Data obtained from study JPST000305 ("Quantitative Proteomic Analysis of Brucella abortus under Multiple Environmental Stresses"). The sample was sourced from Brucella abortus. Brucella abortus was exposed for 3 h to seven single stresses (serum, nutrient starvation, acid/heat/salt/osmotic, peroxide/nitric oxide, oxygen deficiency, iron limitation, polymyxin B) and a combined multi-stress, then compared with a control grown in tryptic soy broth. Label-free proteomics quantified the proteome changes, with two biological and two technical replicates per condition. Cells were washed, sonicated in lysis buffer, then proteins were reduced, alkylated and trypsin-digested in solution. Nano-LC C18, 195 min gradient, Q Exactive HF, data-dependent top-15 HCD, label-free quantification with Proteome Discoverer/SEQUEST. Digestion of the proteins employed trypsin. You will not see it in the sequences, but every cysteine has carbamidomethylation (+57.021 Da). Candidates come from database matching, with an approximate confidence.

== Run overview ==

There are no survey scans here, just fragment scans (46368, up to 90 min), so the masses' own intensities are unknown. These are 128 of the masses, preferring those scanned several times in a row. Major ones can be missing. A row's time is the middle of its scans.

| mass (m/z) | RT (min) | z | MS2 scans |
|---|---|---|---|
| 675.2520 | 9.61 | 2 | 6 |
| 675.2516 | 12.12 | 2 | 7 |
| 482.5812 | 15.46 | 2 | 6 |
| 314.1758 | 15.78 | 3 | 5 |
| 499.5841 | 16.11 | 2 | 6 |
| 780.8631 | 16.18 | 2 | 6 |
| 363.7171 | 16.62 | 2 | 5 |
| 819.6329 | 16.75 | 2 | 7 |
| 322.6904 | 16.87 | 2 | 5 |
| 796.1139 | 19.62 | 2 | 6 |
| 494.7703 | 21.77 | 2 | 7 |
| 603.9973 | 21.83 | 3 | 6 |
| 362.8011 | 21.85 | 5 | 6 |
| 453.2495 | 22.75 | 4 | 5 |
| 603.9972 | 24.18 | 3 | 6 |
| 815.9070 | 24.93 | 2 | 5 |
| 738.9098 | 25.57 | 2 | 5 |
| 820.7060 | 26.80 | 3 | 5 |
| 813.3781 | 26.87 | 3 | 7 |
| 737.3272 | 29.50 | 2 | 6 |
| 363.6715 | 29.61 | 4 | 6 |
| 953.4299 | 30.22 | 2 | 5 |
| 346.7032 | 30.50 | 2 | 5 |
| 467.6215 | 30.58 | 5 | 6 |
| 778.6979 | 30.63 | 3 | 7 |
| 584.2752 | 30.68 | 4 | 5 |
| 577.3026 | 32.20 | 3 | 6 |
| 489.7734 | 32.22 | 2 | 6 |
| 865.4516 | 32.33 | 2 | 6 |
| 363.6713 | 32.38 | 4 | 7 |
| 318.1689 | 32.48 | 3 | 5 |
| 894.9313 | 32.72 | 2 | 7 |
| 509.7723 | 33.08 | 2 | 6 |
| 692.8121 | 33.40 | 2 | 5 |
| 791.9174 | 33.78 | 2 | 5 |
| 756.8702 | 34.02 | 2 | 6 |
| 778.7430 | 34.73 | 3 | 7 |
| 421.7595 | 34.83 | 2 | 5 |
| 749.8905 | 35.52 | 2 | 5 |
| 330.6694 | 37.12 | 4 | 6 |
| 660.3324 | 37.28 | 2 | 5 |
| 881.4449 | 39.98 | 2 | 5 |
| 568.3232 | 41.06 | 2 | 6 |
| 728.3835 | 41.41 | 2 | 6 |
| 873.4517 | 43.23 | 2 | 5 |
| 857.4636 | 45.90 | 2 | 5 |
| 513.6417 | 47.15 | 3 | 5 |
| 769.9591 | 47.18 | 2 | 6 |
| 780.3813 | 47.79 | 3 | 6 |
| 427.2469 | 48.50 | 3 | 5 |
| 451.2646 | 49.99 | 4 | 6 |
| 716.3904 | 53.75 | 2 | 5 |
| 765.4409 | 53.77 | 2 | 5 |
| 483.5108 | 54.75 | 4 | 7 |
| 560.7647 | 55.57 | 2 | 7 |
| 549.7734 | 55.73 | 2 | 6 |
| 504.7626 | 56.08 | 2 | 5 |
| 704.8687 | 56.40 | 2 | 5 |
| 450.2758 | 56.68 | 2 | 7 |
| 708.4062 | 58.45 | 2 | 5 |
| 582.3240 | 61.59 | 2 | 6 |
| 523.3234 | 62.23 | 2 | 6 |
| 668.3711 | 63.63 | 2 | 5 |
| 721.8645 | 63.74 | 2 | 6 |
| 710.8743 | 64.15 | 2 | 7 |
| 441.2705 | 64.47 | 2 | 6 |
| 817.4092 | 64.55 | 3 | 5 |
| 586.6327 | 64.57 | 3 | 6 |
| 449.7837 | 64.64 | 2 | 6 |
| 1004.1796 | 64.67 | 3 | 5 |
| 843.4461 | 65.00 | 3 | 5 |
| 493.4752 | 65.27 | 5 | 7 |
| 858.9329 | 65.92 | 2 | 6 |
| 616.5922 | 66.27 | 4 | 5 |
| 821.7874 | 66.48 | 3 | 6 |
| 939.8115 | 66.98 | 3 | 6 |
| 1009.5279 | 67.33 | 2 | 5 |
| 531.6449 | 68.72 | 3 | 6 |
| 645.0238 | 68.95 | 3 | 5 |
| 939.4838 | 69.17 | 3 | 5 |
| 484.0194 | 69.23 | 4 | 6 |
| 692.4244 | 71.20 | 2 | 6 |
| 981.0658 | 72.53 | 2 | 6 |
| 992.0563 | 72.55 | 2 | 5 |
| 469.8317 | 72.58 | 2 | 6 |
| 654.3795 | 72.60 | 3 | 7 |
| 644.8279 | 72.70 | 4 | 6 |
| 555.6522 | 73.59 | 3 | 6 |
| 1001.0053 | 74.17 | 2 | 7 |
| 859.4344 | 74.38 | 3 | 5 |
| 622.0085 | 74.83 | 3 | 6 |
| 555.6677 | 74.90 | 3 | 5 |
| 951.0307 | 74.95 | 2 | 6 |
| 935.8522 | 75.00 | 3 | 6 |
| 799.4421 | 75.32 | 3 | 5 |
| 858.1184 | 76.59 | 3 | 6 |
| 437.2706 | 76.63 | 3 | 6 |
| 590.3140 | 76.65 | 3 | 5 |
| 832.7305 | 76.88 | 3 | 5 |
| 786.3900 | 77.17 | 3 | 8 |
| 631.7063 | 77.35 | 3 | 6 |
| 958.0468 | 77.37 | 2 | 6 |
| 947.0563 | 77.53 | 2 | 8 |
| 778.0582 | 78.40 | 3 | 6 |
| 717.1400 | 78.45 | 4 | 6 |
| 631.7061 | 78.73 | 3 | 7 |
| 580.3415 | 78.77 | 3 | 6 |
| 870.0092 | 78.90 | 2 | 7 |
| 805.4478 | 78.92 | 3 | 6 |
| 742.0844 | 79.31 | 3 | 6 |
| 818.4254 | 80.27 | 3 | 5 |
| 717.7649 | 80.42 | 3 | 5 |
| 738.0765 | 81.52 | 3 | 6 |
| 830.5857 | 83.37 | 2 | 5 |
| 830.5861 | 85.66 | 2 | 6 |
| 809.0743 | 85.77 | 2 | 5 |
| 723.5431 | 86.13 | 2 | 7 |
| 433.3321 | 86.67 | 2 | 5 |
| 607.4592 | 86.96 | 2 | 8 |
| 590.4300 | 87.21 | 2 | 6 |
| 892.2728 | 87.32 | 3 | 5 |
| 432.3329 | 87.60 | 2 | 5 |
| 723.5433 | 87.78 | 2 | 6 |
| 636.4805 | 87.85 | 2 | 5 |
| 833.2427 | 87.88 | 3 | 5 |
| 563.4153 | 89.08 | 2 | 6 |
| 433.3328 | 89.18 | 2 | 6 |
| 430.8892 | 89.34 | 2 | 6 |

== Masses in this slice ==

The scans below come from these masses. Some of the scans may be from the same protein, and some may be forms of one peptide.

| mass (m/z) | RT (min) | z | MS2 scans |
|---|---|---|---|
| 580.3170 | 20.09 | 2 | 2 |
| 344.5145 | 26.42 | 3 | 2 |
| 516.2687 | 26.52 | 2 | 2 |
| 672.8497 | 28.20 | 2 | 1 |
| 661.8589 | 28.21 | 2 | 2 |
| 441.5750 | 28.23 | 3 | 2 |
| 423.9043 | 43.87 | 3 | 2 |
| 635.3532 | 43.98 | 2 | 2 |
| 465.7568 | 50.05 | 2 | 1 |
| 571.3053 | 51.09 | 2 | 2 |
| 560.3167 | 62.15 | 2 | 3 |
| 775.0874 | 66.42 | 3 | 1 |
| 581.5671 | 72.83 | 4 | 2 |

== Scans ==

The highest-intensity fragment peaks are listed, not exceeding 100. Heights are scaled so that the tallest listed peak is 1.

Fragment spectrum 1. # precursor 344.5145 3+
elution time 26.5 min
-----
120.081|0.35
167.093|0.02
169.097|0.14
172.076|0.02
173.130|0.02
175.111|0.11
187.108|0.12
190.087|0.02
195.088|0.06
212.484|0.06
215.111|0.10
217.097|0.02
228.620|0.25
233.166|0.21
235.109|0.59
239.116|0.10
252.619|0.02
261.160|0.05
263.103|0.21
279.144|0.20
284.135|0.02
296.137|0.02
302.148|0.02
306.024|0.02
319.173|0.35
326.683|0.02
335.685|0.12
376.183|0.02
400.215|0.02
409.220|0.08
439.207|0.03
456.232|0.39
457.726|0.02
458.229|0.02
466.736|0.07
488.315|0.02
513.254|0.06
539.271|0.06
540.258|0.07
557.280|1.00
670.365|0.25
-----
Top hit: VDFITHGSR [secure]
Source protein: DNA-directed RNA polymerase subunit alpha (rpoA, Q57CT2)
Fragment ions:
- 557.280: y5
- 235.109: int. DF-28
- 456.232: y4
- 120.081: immonium F
- 319.173: y3
- 228.620: y4(2+)
- 670.365: y6
- 263.103: int. DF
- 233.166: int. FI-28
- 279.144: y5(2+)
- 187.108: a2
- 335.685: y6(2+)
- 239.116: int. TH
- 409.220: y7(2+)
- 540.258: y5-17
- 466.736: y8(2+)
- 195.088: int. HG
- 539.271: y5-18
- 261.160: int. FI
- 439.207: y4-17
- 400.215: y7-18(2+)
- 302.148: y3-17
- 296.137: int. THG
- 458.229: y8-18(2+) M+1
- 326.683: y6-18(2+)
- 167.093: int. HG-28
- 457.726: y8-18(2+)

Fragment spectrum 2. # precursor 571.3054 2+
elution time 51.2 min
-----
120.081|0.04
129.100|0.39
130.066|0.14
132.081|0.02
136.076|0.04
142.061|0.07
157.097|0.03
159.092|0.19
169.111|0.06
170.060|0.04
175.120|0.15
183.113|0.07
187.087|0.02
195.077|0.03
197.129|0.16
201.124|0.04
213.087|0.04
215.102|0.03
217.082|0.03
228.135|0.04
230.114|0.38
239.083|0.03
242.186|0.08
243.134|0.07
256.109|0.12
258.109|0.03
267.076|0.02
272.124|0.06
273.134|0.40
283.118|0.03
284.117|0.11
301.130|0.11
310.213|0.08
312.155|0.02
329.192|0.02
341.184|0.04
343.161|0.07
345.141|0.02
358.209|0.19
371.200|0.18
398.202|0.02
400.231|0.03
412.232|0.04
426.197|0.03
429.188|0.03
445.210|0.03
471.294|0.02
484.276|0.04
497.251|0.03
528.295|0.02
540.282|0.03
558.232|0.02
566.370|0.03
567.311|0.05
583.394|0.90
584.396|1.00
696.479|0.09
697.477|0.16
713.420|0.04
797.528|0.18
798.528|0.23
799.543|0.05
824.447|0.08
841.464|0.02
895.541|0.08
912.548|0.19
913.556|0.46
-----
Top hit: NWQELIKPN [secure]
Source protein: DNA-directed RNA polymerase subunit alpha (rpoA, Q57CT2)
Fragment ions:
- 273.134: a2
- 230.114: y2
- 358.209: y3
- 159.092: immonium W
- 301.130: b2
- 824.447: y7-17
- 213.087: y2-17
- 713.420: y6
- 341.184: y3-17
- 484.276: int. QELI
- 429.188: b3
- 283.118: b2-18
- 558.232: b4
- 471.294: y4

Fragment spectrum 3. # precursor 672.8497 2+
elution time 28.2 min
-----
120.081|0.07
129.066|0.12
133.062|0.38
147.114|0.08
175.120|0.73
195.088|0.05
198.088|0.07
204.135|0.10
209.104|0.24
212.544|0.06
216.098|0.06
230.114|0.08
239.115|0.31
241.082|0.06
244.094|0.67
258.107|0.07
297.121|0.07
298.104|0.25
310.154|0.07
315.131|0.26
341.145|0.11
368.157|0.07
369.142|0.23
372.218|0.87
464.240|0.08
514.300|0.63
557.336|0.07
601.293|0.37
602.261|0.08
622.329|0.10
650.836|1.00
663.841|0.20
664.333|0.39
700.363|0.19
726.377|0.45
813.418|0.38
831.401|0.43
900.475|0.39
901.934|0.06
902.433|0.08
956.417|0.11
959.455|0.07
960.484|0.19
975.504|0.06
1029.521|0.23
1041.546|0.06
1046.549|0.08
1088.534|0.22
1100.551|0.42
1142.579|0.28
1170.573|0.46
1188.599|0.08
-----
Top hit: THATVVAEPLER and a sodium ion in place of a proton (+21.982 Da), position not fixed by the fragments [probable]
Source protein: DNA-directed RNA polymerase subunit alpha (rpoA, Q57CT2)
Fragment ions:
- 175.120: y1
- 514.300: y4
- 1170.573: b11
- 831.401: b8
- 664.333: precursor-17(2+)
- 239.115: b2
- 1142.579: a11
- 663.841: precursor-18(2+)
- 622.329: y11(2+)
- 310.154: b3
- 1041.546: b10

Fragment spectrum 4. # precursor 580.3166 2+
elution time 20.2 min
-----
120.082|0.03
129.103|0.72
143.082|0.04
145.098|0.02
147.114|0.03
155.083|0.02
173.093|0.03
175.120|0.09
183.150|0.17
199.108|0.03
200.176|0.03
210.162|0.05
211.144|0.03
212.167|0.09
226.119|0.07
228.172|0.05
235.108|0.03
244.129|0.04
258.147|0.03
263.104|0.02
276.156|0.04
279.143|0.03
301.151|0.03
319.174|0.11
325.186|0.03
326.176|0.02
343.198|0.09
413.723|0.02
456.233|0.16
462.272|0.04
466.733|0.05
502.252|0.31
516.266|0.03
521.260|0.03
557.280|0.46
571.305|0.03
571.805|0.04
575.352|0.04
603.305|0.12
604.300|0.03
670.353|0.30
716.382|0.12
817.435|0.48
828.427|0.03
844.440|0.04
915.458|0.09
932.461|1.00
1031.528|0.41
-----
Relative to scan 1, the neutral mass is about 128.10 Da heavier. Recurring here: scan 1's y3, y4, y5, y5(2+) and y8(2+).
Top hit: KVDFITHGSR [secure]
Source protein: DNA-directed RNA polymerase subunit alpha (rpoA, Q57CT2)
Fragment ions:
- 932.461: y8
- 817.435: y7
- 557.280: y5
- 1031.528: y9
- 456.233: y4
- 319.174: y3
- 175.120: y1
- 343.198: b3
- 466.733: y8(2+)
- 228.172: b2
- 210.162: b2-18
- 571.805: precursor-17(2+)
- 120.082: immonium F
- 516.266: y9(2+)
- 571.305: precursor-18(2+)
- 325.186: b3-18
- 235.108: int. DF-28
- 200.176: a2
- 279.143: y5(2+)
- 211.144: b2-17
- 326.176: b3-17
- 263.104: int. DF

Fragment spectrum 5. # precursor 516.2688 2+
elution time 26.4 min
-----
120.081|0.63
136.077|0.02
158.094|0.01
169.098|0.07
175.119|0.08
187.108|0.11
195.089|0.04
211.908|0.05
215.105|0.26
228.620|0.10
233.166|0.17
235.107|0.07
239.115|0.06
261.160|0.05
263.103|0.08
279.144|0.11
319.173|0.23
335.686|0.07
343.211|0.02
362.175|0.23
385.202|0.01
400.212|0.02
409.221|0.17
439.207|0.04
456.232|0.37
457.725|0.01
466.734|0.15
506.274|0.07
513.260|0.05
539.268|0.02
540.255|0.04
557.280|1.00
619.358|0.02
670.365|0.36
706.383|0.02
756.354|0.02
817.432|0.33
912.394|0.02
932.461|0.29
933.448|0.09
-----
Same neutral mass as scan 1, in a different charge state and at about the same time. Recurring here: that scan's y4, y4(2+), y5, y5(2+), y6, y6(2+), y7(2+) and y8(2+).
Top hit: VDFITHGSR [secure]
Source protein: DNA-directed RNA polymerase subunit alpha (rpoA, Q57CT2)
Fragment ions:
- 557.280: y5
- 120.081: immonium F
- 456.232: y4
- 670.365: y6
- 817.432: y7
- 932.461: y8
- 215.105: b2
- 362.175: b3
- 319.173: y3
- 409.221: y7(2+)
- 233.166: int. FI-28
- 466.734: y8(2+)
- 187.108: a2
- 279.144: y5(2+)
- 228.620: y4(2+)
- 263.103: int. DF
- 175.119: y1
- 335.686: y6(2+)
- 235.107: int. DF-28
- 239.115: int. TH
- 261.160: int. FI
- 540.255: y5-17
- 195.089: int. HG
- 439.207: y4-17
- 539.268: y5-18
- 400.212: y7-18(2+)
- 457.725: y8-18(2+)
- 158.094: y1-17
Probable co-eluting peptide: RPMQQDSSIYAPR (3+, m/z 516.93): y3 343.211, b3 385.202, y4 506.274, b4 513.260, y5 619.358

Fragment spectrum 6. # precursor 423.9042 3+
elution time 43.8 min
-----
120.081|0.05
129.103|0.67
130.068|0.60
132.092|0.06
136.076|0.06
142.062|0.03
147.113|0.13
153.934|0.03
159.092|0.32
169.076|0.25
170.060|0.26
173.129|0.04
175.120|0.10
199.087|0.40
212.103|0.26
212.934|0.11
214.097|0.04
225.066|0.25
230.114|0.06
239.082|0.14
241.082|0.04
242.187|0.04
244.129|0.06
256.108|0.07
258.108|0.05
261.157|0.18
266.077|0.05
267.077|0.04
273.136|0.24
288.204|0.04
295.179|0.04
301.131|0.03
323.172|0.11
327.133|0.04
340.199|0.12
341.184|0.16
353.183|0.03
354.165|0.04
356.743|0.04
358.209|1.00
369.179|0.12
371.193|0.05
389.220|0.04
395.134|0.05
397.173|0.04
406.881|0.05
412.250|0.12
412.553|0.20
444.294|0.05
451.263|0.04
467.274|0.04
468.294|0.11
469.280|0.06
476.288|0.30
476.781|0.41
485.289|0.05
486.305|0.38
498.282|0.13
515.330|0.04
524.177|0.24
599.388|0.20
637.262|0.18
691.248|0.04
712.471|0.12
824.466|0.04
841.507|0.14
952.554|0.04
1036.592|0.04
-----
Compared with scan 2, this peptide measures about 128.09 Da heavier. Shared peaks include that scan's b2. Moved by the same mass: that scan's y2 to 358.209 (y3 here), y3 to 486.305 (y4 here), y4 to 599.388 (y5 here), y6 to 841.507 (y7 here).
Top hit: NWQELIKPNK [secure]
Source protein: DNA-directed RNA polymerase subunit alpha (rpoA, Q57CT2)
Fragment ions:
- 358.209: y3
- 129.103: y1-18
- 476.781: y8-17(2+)
- 486.305: y4
- 159.092: immonium W
- 476.288: y8-18(2+)
- 212.103: int. PN
- 273.136: a2
- 599.388: y5
- 261.157: y2
- 341.184: y3-17
- 841.507: y7
- 147.113: y1
- 340.199: y3-18
- 412.250: y7-18(2+)
- 712.471: y6
- 468.294: y4-18
- 230.114: int. QE-28
- 244.129: y2-17
- 469.280: y4-17
- 371.193: int. QEL
- 485.289: y8(2+)
- 258.108: int. QE
- 952.554: y8-17
- 356.743: y6(2+)
- 242.187: int. IK
- 301.131: b2
- 353.183: int. QEL-18

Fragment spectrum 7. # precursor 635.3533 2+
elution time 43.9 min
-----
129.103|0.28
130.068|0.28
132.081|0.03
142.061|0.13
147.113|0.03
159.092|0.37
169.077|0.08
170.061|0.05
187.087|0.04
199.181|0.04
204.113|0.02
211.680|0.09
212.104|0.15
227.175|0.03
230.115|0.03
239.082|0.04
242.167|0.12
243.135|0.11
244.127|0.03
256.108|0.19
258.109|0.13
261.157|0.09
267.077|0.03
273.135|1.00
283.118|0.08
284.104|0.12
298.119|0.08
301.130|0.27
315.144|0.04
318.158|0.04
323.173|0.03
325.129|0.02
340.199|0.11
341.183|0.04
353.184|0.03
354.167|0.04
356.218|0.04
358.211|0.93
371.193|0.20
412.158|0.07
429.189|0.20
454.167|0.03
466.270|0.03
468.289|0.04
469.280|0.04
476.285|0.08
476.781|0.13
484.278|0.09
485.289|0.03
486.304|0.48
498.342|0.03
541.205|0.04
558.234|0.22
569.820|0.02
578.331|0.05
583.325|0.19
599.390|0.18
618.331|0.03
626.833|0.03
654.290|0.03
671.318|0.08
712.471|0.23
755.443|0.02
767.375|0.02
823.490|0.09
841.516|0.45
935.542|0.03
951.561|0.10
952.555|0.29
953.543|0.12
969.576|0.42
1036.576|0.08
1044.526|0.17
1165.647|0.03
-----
The same neutral mass as scan 6, at another charge and at about the same time. Shared peaks include scan 6's y1, y2, y3, y4, y5, y6, y7 and y8(2+).
Top hit: NWQELIKPNK [secure]
Source protein: DNA-directed RNA polymerase subunit alpha (rpoA, Q57CT2)
Fragment ions:
- 273.135: a2
- 358.211: y3
- 486.304: y4
- 841.516: y7
- 969.576: y8
- 159.092: immonium W
- 952.555: y8-17
- 129.103: y1-18
- 301.130: b2
- 712.471: y6
- 558.234: b4
- 371.193: int. QEL
- 429.189: b3
- 599.390: y5
- 212.104: int. PN
- 258.109: int. QE
- 476.781: y8-17(2+)
- 284.104: b2-17
- 243.135: int. EL
- 340.199: y3-18
- 951.561: y8-18
- 261.157: y2
- 484.278: int. QELI
- 283.118: b2-18
- 671.318: b5
- 476.285: y8-18(2+)
- 412.158: b3-17
- 578.331: y9(2+)
- 315.144: int. WQ
- 356.218: int. ELI
- 341.183: y3-17
- 469.280: y4-17
- 541.205: b4-17
- 199.181: int. LI-28
- 353.184: int. QEL-18
- 147.113: y1
- 227.175: int. LI
- 654.290: b5-17
- 485.289: y8(2+)
- 230.115: int. QE-28
- 244.127: y2-17
- 767.375: b6-17
- 569.820: y9-17(2+)

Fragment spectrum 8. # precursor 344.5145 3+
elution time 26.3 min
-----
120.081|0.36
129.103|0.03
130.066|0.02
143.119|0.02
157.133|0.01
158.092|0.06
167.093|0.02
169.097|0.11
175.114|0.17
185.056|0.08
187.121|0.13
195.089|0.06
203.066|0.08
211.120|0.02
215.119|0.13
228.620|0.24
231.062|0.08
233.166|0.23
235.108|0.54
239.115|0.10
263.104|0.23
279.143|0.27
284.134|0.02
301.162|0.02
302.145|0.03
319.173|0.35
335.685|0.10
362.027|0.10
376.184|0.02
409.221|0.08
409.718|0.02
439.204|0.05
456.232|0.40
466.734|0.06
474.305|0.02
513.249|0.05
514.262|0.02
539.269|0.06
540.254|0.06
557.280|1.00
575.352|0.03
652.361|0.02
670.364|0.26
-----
Same precursor as scan 1 and at about the same time. The peaks in common include scan 1's y4, y4(2+), y5, y5(2+), y6, y6(2+), y7(2+) and y8(2+).
Top hit: VDFITHGSR [secure]
Source protein: DNA-directed RNA polymerase subunit alpha (rpoA, Q57CT2)
Fragment ions:
- 557.280: y5
- 235.108: int. DF-28
- 456.232: y4
- 120.081: immonium F
- 319.173: y3
- 279.143: y5(2+)
- 670.364: y6
- 228.620: y4(2+)
- 263.104: int. DF
- 335.685: y6(2+)
- 239.115: int. TH
- 409.221: y7(2+)
- 540.254: y5-17
- 195.089: int. HG
- 539.269: y5-18
- 158.092: y1-17
- 466.734: y8(2+)
- 439.204: y4-17
- 302.145: y3-17
- 167.093: int. HG-28
- 211.120: int. TH-28
- 376.184: int. DFI
- 301.162: y3-18

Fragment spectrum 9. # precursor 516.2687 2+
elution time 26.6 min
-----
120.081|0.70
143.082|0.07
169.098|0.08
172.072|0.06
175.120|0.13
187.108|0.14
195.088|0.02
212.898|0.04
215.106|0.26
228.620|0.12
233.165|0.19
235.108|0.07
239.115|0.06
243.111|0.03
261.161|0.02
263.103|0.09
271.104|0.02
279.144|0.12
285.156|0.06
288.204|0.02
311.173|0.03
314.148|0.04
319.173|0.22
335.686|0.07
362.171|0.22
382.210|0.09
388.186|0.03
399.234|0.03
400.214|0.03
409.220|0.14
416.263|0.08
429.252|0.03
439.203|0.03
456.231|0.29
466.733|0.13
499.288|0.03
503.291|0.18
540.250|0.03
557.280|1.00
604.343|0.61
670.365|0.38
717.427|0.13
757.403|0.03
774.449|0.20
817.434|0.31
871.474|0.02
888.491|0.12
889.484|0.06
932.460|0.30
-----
The same precursor as scan 5 and at about the same time. The peaks in common include that scan's y5, y5(2+), y6, y6(2+), y7, y7(2+), y8 and y8(2+).
Top hit: VDFITHGSR [secure]
Source protein: DNA-directed RNA polymerase subunit alpha (rpoA, Q57CT2)
Fragment ions:
- 557.280: y5
- 120.081: immonium F
- 670.365: y6
- 817.434: y7
- 932.460: y8
- 456.231: y4
- 319.173: y3
- 362.171: b3
- 233.165: int. FI-28
- 187.108: a2
- 409.220: y7(2+)
- 175.120: y1
- 466.733: y8(2+)
- 279.144: y5(2+)
- 228.620: y4(2+)
- 263.103: int. DF
- 235.108: int. DF-28
- 335.686: y6(2+)
- 239.115: int. TH
- 400.214: y7-18(2+)
- 540.250: y5-17
- 439.203: y4-17
- 195.088: int. HG
- 261.161: int. FI
Probable co-eluting peptide: AANGLTSGAIR (2+, m/z 515.79): b2 143.082, y2 288.204, b4 314.148, y4 416.263, y5 503.291, y6 604.343, y7 717.427, y8 774.449, y9 888.491

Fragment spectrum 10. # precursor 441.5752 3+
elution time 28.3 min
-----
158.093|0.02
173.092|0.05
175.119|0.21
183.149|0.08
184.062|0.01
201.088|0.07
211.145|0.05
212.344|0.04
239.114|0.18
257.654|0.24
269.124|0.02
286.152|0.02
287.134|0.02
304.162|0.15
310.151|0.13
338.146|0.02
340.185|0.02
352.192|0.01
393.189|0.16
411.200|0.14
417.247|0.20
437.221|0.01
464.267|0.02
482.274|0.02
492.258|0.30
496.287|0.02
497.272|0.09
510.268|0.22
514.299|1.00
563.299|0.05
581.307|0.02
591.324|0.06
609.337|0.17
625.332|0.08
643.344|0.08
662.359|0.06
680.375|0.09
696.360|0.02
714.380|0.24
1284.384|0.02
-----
Relative to scan 3, the neutral mass is about 21.98 Da lighter. Recurring here: that scan's b2, b3, y1 and y4.
Top hit: THATVVAEPLER [secure]
Source protein: DNA-directed RNA polymerase subunit alpha (rpoA, Q57CT2)
Fragment ions:
- 514.299: y4
- 492.258: b5-18
- 714.380: y6
- 257.654: y4(2+)
- 510.268: b5
- 175.119: y1
- 417.247: y3
- 239.114: b2
- 609.337: b6
- 393.189: b4-18
- 304.162: y2
- 411.200: b4
- 310.151: b3
- 680.375: b7
- 497.272: y4-17
- 643.344: y5
- 183.149: int. PL-28
- 625.332: y5-18
- 201.088: int. AE
- 591.324: b6-18
- 662.359: b7-18
- 173.092: int. AT
- 211.145: int. PL
- 287.134: y2-17
- 482.274: a5
- 158.093: y1-17
- 340.185: int. EPL
- 286.152: y2-18
- 496.287: y4-18

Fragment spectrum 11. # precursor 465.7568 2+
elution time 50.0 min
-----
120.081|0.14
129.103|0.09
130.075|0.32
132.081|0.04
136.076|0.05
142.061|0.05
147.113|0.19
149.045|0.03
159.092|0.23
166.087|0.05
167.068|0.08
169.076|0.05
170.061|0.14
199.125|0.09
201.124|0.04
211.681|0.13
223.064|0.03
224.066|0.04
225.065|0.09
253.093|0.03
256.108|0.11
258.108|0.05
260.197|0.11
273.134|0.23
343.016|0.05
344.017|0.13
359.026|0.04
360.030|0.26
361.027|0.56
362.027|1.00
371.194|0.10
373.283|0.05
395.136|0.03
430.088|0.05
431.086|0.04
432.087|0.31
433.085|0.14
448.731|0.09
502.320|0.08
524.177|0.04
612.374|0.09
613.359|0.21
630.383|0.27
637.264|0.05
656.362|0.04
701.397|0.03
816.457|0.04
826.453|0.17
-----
Relative to scan 2, this peptide measures about 211.10 Da lighter. Moved by the same mass: scan 2's y3 to 147.113 (y1 here), y4 to 260.197 (y2 here), y6 to 502.320 (y4 here).
Top hit: NWQELIK [secure]
Source protein: DNA-directed RNA polymerase subunit alpha (rpoA, Q57CT2)
Fragment ions:
- 630.383: y5
- 159.092: immonium W
- 273.134: a2
- 613.359: y5-17
- 147.113: y1
- 260.197: y2
- 371.194: int. QEL
- 129.103: y1-18
- 612.374: y5-18
- 502.320: y4
- 373.283: y3
- 816.457: y6

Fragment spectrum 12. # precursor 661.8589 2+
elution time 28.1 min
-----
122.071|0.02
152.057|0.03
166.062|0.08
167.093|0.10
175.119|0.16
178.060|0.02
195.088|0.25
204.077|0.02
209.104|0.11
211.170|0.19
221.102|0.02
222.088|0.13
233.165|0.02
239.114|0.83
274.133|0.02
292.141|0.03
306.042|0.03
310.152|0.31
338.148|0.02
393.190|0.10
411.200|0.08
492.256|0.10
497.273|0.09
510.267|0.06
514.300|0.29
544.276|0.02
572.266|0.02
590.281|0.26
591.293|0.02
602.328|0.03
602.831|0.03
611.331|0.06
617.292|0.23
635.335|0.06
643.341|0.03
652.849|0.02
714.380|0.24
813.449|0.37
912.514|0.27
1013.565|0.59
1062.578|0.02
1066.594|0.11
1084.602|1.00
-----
Same neutral mass as scan 10, at another charge and at about the same time. The peaks in common include that scan's b2, b3, b4, b5, y1, y4, y5 and y6.
Top hit: THATVVAEPLER [secure]
Source protein: DNA-directed RNA polymerase subunit alpha (rpoA, Q57CT2)
Fragment ions:
- 1084.602: y10
- 239.114: b2
- 1013.565: y9
- 813.449: y7
- 310.152: b3
- 514.300: y4
- 912.514: y8
- 714.380: y6
- 175.119: y1
- 209.104: int. HA
- 1066.594: y10-18
- 393.190: b4-18
- 492.256: b5-18
- 497.273: y4-17
- 411.200: b4
- 611.331: y11(2+)
- 510.267: b5
- 602.831: y11-18(2+) M+1
- 292.141: b3-18
- 602.328: y11-18(2+)
- 643.341: y5
- 221.102: b2-18
- 652.849: precursor-18(2+)

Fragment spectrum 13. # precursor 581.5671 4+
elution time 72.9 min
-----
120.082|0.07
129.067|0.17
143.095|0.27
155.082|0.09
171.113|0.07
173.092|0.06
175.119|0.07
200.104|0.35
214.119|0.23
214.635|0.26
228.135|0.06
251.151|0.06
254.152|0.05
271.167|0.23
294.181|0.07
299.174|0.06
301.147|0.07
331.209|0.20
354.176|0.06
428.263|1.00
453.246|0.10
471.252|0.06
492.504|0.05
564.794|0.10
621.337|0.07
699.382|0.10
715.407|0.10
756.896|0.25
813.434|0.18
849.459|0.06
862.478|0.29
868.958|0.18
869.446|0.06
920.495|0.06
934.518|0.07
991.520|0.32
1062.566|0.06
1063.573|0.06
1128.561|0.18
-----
Top hit: GAAVTAVQIDGVLHEFSSIPGVR [secure]
Source protein: DNA-directed RNA polymerase subunit alpha (rpoA, Q57CT2)
Fragment ions:
- 428.263: y4
- 200.104: b3
- 991.520: y9
- 862.478: y8
- 214.635: y4(2+)
- 756.896: y14(2+)
- 331.209: y3
- 813.434: y15(2+)
- 868.958: y16-17(2+)
- 129.067: b2
- 453.246: b6-18
- 715.407: y7
- 564.794: y10(2+)
- 699.382: y13(2+)
- 155.082: int. PG
- 120.082: immonium F
- 175.119: y1
- 621.337: y11(2+)
- 171.113: int. AV
- 471.252: b6
- 228.135: int. VQ
- 299.174: b4
- 1062.566: y20(2+)
- 251.151: int. LH
- 173.092: int. TA
- 254.152: int. PGV

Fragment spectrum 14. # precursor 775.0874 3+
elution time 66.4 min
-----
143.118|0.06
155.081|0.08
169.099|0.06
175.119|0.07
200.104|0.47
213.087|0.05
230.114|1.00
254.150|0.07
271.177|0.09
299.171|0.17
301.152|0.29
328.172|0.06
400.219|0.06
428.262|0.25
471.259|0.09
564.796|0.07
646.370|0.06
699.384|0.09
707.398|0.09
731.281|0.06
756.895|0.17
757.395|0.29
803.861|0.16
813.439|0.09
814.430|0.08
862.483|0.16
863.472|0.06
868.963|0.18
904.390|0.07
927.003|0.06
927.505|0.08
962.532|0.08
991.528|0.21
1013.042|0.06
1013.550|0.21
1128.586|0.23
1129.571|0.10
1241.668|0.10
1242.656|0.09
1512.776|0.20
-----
Same neutral mass as scan 13, in a different charge state, but 7 min earlier. The peaks in common include that scan's y1, y4, y8, y9, y10(2+), y13(2+), y14(2+) and y15(2+).
Top hit: GAAVTAVQIDGVLHEFSSIPGVR [secure]
Source protein: DNA-directed RNA polymerase subunit alpha (rpoA, Q57CT2)
Fragment ions:
- 200.104: b3
- 757.395: y14(2+) M+1
- 428.262: y4
- 1128.586: y10
- 991.528: y9
- 1512.776: y14
- 868.963: y16-17(2+)
- 756.895: y14(2+)
- 299.171: b4
- 862.483: y8
- 1241.668: y11
- 699.384: y13(2+)
- 813.439: y15(2+)
- 271.177: y5(2+)
- 471.259: b6
- 927.505: y17(2+) M+1
- 155.081: int. PG
- 962.532: y18(2+)
- 175.119: y1
- 254.150: int. PGV
- 564.796: y10(2+)
- 1013.042: y19(2+)
- 927.003: y17(2+)
- 400.219: b5

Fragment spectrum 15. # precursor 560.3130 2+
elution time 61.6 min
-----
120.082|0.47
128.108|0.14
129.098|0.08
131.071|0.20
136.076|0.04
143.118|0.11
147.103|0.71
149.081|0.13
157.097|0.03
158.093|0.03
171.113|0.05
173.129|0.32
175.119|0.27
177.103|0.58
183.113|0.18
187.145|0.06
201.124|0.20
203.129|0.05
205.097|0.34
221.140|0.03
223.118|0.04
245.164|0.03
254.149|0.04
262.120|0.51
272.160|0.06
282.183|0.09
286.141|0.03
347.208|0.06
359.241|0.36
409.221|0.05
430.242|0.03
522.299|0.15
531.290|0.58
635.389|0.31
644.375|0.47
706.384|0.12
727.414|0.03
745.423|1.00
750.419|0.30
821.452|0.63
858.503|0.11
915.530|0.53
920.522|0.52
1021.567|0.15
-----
Top hit: GFGLTLGN(+0.98)ALR [secure]
Source protein: DNA-directed RNA polymerase subunit alpha (rpoA, Q57CT2)
Fragment ions:
- 745.423: y7
- 177.103: a2
- 531.290: y5
- 915.530: y9
- 262.120: b3
- 644.375: y6
- 120.082: immonium F
- 359.241: y3
- 205.097: b2
- 175.119: y1
- 858.503: y8
- 143.118: int. GL-28
- 272.160: int. GLT
- 171.113: int. GL
- 254.149: int. GLT-18
- 727.414: y7-18
- 158.093: y1-17
- 286.141: int. LGN(+0.98)

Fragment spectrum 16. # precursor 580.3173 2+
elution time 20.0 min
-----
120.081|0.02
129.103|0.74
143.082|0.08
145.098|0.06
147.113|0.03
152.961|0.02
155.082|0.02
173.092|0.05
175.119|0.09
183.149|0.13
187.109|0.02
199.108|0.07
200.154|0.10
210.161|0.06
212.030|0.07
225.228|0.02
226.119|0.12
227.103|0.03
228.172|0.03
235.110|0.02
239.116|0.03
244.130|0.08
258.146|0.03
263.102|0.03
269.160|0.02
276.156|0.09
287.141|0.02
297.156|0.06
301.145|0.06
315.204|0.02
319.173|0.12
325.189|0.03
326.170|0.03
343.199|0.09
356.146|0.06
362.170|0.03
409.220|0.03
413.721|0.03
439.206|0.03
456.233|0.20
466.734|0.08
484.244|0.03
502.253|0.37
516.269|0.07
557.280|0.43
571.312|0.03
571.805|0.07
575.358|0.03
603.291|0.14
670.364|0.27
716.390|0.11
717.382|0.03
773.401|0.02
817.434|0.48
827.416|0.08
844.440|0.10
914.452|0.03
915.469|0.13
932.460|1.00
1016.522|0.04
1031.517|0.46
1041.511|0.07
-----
The same precursor as scan 4 and at about the same time. The peaks in common include scan 4's y1, y3, y4, y5, y7, y8, y8(2+) and y9(2+).
Top hit: KVDFITHGSR [secure]
Source protein: DNA-directed RNA polymerase subunit alpha (rpoA, Q57CT2)
Fragment ions:
- 932.460: y8
- 817.434: y7
- 557.280: y5
- 670.364: y6
- 456.233: y4
- 319.173: y3
- 343.199: b3
- 175.119: y1
- 466.734: y8(2+)
- 571.805: precursor-17(2+)
- 516.269: y9(2+)
- 210.161: b2-18
- 228.172: b2
- 409.220: y7(2+)
- 439.206: y4-17
- 326.170: b3-17
- 239.116: int. TH
- 571.312: precursor-18(2+)
- 263.102: int. DF
- 914.452: y8-18
- 362.170: int. VDF
- 325.189: b3-18
- 235.110: int. DF-28
- 315.204: a3
- 120.081: immonium F

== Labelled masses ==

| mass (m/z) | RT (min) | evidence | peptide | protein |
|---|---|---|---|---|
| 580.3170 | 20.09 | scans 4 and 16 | KVDFITHGSR | rpoA |
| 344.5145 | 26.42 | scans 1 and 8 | VDFITHGSR | rpoA |
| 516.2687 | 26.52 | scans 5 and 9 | VDFITHGSR | rpoA |
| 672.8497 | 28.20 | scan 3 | THATVVAEPLER + a sodium ion in place of a proton (+21.982 Da) (site open) | rpoA |
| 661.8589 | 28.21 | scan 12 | THATVVAEPLER | rpoA |
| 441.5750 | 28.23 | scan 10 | THATVVAEPLER | rpoA |
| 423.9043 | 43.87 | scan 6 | NWQELIKPNK | rpoA |
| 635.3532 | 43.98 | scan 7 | NWQELIKPNK | rpoA |
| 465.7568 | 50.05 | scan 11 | NWQELIK | rpoA |
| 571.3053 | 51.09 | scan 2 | NWQELIKPN | rpoA |
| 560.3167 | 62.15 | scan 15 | GFGLTLGN(+0.98)ALR | rpoA |
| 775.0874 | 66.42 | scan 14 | GAAVTAVQIDGVLHEFSSIPGVR | rpoA |
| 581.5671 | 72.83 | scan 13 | GAAVTAVQIDGVLHEFSSIPGVR | rpoA |

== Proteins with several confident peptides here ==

- Scans 1, 2, 3, 4, 5, 6, 7, 8, 9, 10, 11, 12, 13, 14, 15 and 16: 8 peptides of DNA-directed RNA polymerase subunit alpha (rpoA, Q57CT2). These scans cover residues 5-46 and 55-77 of its 337 residues.